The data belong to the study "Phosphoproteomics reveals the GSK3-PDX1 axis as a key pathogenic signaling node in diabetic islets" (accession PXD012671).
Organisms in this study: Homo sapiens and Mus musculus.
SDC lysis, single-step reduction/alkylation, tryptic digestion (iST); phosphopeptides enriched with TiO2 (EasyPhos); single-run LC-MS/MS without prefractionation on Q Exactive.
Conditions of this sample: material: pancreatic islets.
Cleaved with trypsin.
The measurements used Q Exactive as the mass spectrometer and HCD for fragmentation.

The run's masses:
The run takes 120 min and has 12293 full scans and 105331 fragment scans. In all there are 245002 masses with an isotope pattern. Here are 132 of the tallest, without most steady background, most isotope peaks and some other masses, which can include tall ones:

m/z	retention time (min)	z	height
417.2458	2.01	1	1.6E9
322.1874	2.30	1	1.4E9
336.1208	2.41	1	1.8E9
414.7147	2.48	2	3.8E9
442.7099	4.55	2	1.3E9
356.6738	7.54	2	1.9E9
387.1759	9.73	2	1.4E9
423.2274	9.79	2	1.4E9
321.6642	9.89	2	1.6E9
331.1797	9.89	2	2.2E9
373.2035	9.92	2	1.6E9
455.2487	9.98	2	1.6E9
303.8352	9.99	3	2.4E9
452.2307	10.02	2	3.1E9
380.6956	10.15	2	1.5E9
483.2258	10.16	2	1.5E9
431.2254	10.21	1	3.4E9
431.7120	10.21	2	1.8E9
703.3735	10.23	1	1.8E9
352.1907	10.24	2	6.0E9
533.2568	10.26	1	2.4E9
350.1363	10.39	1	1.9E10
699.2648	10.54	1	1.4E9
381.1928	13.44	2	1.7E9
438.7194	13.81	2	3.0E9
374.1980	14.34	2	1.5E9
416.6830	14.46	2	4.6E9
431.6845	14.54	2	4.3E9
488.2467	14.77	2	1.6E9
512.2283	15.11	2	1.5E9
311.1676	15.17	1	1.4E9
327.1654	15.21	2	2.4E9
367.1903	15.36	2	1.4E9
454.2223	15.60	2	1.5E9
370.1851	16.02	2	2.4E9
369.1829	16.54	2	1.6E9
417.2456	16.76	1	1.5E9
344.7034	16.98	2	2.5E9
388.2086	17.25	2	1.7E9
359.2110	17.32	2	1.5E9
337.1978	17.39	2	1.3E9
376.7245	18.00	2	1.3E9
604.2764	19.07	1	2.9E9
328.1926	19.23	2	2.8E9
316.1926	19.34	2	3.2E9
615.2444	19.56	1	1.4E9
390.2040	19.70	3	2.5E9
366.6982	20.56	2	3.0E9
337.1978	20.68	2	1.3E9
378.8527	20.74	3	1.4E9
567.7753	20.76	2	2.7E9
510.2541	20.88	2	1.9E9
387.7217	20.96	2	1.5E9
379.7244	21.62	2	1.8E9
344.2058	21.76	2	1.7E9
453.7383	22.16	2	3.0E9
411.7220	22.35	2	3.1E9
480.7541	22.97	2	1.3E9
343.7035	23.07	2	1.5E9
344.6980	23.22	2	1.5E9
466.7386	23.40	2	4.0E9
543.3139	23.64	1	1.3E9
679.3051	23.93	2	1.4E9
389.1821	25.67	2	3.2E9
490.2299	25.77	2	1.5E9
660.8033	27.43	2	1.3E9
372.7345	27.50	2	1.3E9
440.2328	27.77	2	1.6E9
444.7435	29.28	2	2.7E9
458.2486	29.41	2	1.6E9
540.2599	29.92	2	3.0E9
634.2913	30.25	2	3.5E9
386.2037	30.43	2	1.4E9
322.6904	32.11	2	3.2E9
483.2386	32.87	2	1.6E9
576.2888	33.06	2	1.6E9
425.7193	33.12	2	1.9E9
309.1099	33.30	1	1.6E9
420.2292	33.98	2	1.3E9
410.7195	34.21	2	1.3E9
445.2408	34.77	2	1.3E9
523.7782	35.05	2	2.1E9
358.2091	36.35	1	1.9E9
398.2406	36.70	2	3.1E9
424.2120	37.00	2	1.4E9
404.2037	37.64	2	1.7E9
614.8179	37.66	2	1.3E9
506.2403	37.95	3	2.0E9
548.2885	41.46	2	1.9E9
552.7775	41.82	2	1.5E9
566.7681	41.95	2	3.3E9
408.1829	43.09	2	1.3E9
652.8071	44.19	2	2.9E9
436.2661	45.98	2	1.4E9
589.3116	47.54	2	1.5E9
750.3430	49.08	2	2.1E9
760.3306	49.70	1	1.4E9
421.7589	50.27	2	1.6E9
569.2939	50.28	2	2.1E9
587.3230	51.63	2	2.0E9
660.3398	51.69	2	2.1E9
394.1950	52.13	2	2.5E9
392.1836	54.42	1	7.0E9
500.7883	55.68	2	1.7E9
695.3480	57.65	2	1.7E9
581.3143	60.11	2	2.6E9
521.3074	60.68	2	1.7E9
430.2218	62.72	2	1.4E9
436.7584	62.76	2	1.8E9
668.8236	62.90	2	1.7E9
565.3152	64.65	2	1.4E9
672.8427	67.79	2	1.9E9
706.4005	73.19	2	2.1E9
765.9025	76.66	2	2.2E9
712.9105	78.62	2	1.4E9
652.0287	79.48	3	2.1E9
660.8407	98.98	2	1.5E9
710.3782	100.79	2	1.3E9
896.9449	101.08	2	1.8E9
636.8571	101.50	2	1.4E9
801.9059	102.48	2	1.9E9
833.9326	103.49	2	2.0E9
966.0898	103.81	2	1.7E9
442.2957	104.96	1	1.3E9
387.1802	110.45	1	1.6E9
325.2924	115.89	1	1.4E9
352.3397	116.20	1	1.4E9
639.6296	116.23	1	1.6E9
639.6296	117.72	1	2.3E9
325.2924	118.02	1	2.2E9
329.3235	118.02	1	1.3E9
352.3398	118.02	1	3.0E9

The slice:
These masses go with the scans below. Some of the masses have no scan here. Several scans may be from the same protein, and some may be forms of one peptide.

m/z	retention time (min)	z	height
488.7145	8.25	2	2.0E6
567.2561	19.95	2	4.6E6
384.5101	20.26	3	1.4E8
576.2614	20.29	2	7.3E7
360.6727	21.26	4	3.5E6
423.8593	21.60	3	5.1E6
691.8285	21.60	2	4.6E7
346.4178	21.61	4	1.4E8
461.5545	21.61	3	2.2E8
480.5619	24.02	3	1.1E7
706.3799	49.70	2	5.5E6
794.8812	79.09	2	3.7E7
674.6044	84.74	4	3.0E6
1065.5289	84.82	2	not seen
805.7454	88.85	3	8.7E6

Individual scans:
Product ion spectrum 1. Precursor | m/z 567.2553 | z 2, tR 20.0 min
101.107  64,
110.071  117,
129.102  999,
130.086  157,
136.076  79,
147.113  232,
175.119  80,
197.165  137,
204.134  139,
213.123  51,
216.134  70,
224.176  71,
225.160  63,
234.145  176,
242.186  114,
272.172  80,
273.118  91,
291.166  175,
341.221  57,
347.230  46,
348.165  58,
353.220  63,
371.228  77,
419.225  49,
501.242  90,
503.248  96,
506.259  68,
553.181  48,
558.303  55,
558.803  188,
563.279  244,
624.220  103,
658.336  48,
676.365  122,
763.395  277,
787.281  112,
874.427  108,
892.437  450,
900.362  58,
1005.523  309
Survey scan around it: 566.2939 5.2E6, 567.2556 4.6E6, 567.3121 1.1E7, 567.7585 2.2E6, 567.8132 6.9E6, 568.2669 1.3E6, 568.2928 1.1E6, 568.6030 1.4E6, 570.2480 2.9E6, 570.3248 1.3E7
Ranking:
- TD[Dehydrated]GC[Carbamidomethyl]HAYLSK, favoured
- T[Dehydrated]DGC[Carbamidomethyl]HAYLSK, outside chance
Same sequence; the site is what is uncertain.
From: Adenylyl cyclase-associated protein 1 (CAP1, Q01518)
Assignments for the first candidate: y1-H2O 129.102 | y1 147.113 | y2 234.145 | y5²⁺ 291.166 | y1-NH3 130.086 | H immonium 110.071 | b7 787.281 | b6 624.220 | Y immonium 136.076 | y2-H2O 216.134 | K immonium 101.107 | b8 900.362 | b5 553.181 | y3 347.230

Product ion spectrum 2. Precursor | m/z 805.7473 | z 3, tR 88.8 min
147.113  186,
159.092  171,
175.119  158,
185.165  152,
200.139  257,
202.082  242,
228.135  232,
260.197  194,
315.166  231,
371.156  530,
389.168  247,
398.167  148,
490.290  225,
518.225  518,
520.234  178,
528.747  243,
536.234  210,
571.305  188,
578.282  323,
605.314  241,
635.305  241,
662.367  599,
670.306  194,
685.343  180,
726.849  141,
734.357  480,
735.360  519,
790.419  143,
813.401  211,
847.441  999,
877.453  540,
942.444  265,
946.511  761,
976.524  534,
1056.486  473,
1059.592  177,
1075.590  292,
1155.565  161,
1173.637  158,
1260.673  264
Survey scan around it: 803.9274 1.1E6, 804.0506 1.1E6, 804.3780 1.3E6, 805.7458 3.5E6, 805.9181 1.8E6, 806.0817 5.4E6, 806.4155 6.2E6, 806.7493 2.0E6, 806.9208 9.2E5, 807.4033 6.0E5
Ranking:
- WRVENQENVSNLVIEDTELK, secure
From: Adenylyl cyclase-associated protein 1 (CAP1, Q01518)
Assignments: y7 847.441 | y8 946.511 | b12²⁺ 735.360 | y6 734.357 | b8 1056.486 | b9²⁺ 578.282 | b7 942.444 | y11 1260.673 | int. NL-CO 200.139 | b8²⁺ 528.747 | int. SN 202.082 | y5 605.314 | int. NL 228.135 | int. SNL 315.166 | y4 490.290 | b6 813.401 | y2 260.197 | b11-NH3²⁺ 670.306 | b4 571.305 | y1 147.113 | b5 685.343 | b8-NH3²⁺ 520.234 | y9 1059.592 | W immonium 159.092 | b9 1155.565 | y10 1173.637 | b12-NH3²⁺ 726.849

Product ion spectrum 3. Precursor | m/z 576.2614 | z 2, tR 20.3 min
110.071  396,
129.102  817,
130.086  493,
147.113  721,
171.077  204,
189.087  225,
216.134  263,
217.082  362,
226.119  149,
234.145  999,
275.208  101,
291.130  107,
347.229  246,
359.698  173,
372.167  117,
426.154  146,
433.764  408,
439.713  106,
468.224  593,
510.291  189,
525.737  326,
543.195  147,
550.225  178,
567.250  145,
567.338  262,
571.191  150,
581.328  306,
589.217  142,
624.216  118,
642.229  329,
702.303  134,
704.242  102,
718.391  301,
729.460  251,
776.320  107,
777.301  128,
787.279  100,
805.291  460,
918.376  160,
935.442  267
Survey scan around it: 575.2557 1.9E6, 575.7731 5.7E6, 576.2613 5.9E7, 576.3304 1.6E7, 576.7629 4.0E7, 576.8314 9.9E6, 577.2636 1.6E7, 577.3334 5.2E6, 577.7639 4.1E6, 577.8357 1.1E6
Ranking:
- TDGC[Carbamidomethyl]HAYLSK, secure
From: Adenylyl cyclase-associated protein 1 (CAP1, Q01518)
Assignments: y2 234.145 | y1-H2O 129.102 | y1 147.113 | y8²⁺ 468.224 | y1-NH3 130.086 | b7 805.291 | H immonium 110.071 | b2 217.082 | b6 642.229 | y9²⁺ 525.737 | y5 581.328 | y6 718.391 | y8 935.442 | y2-H2O 216.134 | y3 347.229 | a2 189.087 | y4 510.291 | y6²⁺ 359.698 | b8 918.376 | b5 571.191 | a5 543.195 | int. GC[Carbamidomethyl]HA 426.154 | prec-H2O²⁺ 567.250 | a7 777.301 | b6-H2O 624.216 | int. HAY 372.167 | y7²⁺ 439.713 | b7-H2O 787.279

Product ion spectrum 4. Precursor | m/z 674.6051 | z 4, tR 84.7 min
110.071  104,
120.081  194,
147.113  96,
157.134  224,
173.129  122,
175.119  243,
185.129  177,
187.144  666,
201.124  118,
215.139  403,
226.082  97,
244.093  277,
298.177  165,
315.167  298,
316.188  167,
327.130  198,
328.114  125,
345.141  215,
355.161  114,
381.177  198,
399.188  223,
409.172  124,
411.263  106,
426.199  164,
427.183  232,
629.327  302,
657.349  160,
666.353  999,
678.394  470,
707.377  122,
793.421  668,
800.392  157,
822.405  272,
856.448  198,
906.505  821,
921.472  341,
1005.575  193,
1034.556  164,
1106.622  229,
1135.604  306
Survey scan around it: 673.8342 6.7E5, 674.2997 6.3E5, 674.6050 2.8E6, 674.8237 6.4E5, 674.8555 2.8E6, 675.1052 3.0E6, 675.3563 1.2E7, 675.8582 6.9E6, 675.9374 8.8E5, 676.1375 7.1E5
Ranking:
- LASALAHNPNSGLHTINLAGNPLEDR, uncertain
From: F-actin-uncapping protein LRRC16A (CARMIL1, Q5VZK9), if the peptide is right
Assignments: y5 629.327 | y5²⁺ 315.167 | y1 175.119 | a2 157.134 | b17²⁺ 856.448 | b2 185.129 | y7 800.392 | H immonium 110.071
Further peaks fit a co-eluting peptide: TLTIVDTGIGMTK, 2+, precursor 675.37. Ions: y1 147.113 | b2 215.139 | b3 316.188 | y7 707.377 | y8 822.405 | y9 921.472 | y10 1034.556 | y11 1135.604

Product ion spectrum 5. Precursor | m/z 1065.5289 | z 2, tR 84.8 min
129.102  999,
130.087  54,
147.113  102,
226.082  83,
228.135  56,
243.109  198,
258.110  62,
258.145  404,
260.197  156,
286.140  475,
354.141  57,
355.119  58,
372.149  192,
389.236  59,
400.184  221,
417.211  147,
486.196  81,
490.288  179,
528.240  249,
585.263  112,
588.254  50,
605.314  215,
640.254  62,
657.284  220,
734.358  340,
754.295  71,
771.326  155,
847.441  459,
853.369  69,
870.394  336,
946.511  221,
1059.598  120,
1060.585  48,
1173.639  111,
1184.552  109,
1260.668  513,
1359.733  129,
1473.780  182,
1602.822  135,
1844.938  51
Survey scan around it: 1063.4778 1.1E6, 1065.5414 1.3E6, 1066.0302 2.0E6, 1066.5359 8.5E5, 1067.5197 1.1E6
Ranking:
- [Carbamidomethyl]-VENQENVSNLVIEDTELK, uncertain
- VE[Carbamidomethyl]NQENVSNLVIEDTELK, outside chance
Same sequence; the site is what is uncertain.
From: Adenylyl cyclase-associated protein 1 (CAP1, Q01518), if the peptide is right
Assignments for the first candidate: a1 129.102 | y11 1260.668 | b2 286.140 | y7 847.441 | a2 258.145 | y6 734.358 | b7 870.394 | b4 528.240 | b3 400.184 | y8 946.511 | b5 657.284 | y5 605.314 | int. NQ 243.109 | int. ENQ 372.149 | y13 1473.780 | y4 490.288 | y2 260.197 | b6 771.326 | y14 1602.822 | y12 1359.733 | y9 1059.598 | y10 1173.639 | b10 1184.552 | y1 147.113 | int. NQEN 486.196 | b6-NH3 754.295 | b7-NH3 853.369 | b5-NH3 640.254 | int. QE 258.110 | y3 389.236 | int. ENQ-H2O 354.141 | int. NL 228.135 | y1-NH3 130.087 | y16 1844.938

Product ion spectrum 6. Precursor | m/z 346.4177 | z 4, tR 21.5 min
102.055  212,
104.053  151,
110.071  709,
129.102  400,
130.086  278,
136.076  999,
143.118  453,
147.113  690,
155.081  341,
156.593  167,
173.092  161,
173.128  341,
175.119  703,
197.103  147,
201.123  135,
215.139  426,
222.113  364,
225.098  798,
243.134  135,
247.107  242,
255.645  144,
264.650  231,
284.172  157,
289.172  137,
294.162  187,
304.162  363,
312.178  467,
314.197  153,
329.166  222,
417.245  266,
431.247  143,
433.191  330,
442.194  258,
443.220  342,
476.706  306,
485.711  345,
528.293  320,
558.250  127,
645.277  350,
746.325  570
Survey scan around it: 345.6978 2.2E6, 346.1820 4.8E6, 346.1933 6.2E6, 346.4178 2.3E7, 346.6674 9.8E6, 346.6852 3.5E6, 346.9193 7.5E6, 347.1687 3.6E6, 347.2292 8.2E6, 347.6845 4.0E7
Ranking:
- LEAVSHTSDMHR, secure
From: Adenylyl cyclase-associated protein 1 (CAP1, Q01518)
Assignments: int. SH 225.098 | H immonium 110.071 | y1 175.119 | y6 746.325 | y2 312.178 | a2 215.139 | y3²⁺ 222.113 | y5 645.277 | y8²⁺ 485.711 | y3 443.220 | y7-H2O²⁺ 433.191 | y8-H2O²⁺ 476.706 | y7²⁺ 442.194 | E immonium 102.055 | y2²⁺ 156.593 | M immonium 104.053 | int. SH-CO 197.103 | b2 243.134 | y4 558.250

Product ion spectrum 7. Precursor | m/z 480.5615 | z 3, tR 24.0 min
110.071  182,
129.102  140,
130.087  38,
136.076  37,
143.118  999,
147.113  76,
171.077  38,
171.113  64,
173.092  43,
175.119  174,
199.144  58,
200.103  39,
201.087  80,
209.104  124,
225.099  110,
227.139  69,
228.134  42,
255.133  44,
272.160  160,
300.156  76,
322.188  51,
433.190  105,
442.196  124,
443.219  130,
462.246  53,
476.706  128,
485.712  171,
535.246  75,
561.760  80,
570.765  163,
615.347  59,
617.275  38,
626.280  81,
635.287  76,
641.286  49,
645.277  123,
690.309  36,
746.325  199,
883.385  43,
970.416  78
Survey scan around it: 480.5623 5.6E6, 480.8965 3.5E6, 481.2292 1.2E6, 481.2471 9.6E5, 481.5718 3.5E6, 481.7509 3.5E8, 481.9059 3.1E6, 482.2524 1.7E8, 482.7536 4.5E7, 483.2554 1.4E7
Relative to scan 6, the neutral mass is about 57.02 Da heavier. Shared peaks include that scan's y1, y3, y5, y6, y7²⁺ and y8²⁺. Moved by the same mass: that scan's b2 to 300.156.
Ranking:
- [Carbamidomethyl]-LEAVSHTSDMHR, probable
From: Adenylyl cyclase-associated protein 1 (CAP1, Q01518)
Assignments: a1 143.118 | y6 746.325 | H immonium 110.071 | y1 175.119 | y8²⁺ 485.712 | y10²⁺ 570.765 | a2 272.160 | y3 443.219 | y8-H2O²⁺ 476.706 | y7²⁺ 442.196 | y5 645.277 | int. SH 225.099 | y7-H2O²⁺ 433.190 | y11-H2O²⁺ 626.280 | y10-H2O²⁺ 561.760 | int. EA 201.087 | y8 970.416 | y11²⁺ 635.287 | b2 300.156 | y9²⁺ 535.246 | b1 171.113 | y7 883.385 | int. EA-CO 173.092

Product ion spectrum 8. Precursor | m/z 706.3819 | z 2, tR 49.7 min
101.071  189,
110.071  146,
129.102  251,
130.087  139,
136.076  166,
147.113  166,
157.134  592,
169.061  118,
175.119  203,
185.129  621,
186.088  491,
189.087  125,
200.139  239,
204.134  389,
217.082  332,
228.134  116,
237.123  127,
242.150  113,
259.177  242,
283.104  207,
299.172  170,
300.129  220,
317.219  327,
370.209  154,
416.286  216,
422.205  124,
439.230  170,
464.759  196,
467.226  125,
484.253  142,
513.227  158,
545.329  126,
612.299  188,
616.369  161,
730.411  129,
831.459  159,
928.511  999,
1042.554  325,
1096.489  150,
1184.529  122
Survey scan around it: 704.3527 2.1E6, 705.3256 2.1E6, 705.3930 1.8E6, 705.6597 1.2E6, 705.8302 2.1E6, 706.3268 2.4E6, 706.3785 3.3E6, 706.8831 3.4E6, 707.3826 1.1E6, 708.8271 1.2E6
Ranking: no confident match

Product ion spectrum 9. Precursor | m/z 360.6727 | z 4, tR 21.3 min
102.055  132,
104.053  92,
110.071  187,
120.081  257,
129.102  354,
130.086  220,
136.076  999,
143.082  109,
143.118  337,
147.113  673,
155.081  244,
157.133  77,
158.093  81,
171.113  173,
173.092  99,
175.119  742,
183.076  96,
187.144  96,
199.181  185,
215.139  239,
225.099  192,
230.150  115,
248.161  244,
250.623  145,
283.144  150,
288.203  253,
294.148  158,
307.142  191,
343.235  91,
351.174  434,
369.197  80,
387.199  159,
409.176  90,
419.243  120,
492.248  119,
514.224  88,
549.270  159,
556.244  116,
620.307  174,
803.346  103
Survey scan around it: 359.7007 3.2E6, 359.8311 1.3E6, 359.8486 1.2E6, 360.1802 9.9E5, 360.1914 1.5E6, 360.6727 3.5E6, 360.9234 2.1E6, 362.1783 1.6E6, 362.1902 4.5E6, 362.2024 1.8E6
Ranking:
- LEAVSHTSDMH[Carbamidomethyl]R, uncertain
From: Adenylyl cyclase-associated protein 1 (CAP1, Q01518), if the peptide is right
Assignments: y1 175.119 | a2 215.139 | H immonium 110.071 | y3²⁺ 250.623 | E immonium 102.055 | y6 803.346 | M immonium 104.053 | y8²⁺ 514.224 | y1-NH3 158.093 | y2 369.197

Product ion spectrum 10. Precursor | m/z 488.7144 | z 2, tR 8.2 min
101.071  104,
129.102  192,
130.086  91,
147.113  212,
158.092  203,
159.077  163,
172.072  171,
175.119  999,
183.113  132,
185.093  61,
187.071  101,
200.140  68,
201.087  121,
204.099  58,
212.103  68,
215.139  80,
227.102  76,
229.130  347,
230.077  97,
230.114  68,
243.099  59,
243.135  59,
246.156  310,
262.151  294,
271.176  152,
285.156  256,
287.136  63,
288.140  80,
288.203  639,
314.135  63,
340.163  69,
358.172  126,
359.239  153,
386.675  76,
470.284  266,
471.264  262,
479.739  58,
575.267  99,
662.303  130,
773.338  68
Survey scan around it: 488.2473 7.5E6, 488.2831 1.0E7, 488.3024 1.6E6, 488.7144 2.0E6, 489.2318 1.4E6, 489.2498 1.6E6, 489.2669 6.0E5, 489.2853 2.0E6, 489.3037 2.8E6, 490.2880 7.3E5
Ranking:
- DAQSPDESK, secure
From: Sister chromatid cohesion protein PDS5 homolog A (PDS5A, Q29RF7)
Assignments: y1 147.113 | y1-H2O 129.102 | a2 159.077 | y6 662.303 | Q immonium 101.071 | b2 187.071 | y5 575.267 | y1-NH3 130.086 | y5²⁺ 288.140 | y7-H2O²⁺ 386.675 | y7-NH3 773.338 | a3 287.136

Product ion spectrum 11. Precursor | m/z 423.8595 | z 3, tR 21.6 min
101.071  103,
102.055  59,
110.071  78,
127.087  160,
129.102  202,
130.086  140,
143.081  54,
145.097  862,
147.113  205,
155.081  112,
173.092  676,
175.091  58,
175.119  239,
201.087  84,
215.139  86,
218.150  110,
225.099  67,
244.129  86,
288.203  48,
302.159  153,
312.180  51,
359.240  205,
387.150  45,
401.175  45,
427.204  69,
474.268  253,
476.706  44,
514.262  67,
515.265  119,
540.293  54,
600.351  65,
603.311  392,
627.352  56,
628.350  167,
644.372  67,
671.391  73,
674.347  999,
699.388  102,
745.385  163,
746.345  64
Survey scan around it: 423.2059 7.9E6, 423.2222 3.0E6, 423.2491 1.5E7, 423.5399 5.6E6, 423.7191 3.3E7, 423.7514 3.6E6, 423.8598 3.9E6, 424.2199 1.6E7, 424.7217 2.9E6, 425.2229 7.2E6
Ranking:
- MAEM[Oxidation]VSMGVGNK, outside chance
- EAVSHTSDMHR, outside chance
The evidence is split between these peptides.
Assignments for the first candidate: y5 474.268 | y1 147.113 | y1-H2O 129.102 | y1-NH3 130.086 | y2-NH3 244.129 | E immonium 102.055 | a2 175.091

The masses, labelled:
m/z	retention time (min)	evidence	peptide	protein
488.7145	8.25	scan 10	DAQSPDESK	PDS5A
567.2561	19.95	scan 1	TD[Dehydrated]GC[Carbamidomethyl]HAYLSK (site uncertain)	CAP1
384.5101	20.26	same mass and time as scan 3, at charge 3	TDGC[Carbamidomethyl]HAYLSK	CAP1
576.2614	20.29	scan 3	TDGC[Carbamidomethyl]HAYLSK	CAP1
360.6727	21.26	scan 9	LEAVSHTSDMH[Carbamidomethyl]R (only a guess)	CAP1, if the peptide is right
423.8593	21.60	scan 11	MAEM[Oxidation]VSMGVGNK (only a guess)	-
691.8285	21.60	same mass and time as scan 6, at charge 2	LEAVSHTSDMHR	CAP1
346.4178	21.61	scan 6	LEAVSHTSDMHR	CAP1
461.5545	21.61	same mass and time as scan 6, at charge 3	LEAVSHTSDMHR	CAP1
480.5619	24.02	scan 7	[Carbamidomethyl]-LEAVSHTSDMHR	CAP1
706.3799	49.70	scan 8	unlabelled	-
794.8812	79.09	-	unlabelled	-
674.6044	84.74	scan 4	LASALAHNPNSGLHTINLAGNPLEDR (uncertain)	CARMIL1, if the peptide is right
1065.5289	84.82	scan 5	[Carbamidomethyl]-VENQENVSNLVIEDTELK (only a guess)	CAP1, if the peptide is right
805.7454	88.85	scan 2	WRVENQENVSNLVIEDTELK	CAP1

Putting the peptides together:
- Scans 1, 2, 3, 6 and 7: 3 peptides of Adenylyl cyclase-associated protein 1 (CAP1, Q01518). These scans cover residues 18-29, 329-348 and 413-422 of its 475 residues. Scans 5 and 9 may belong here too.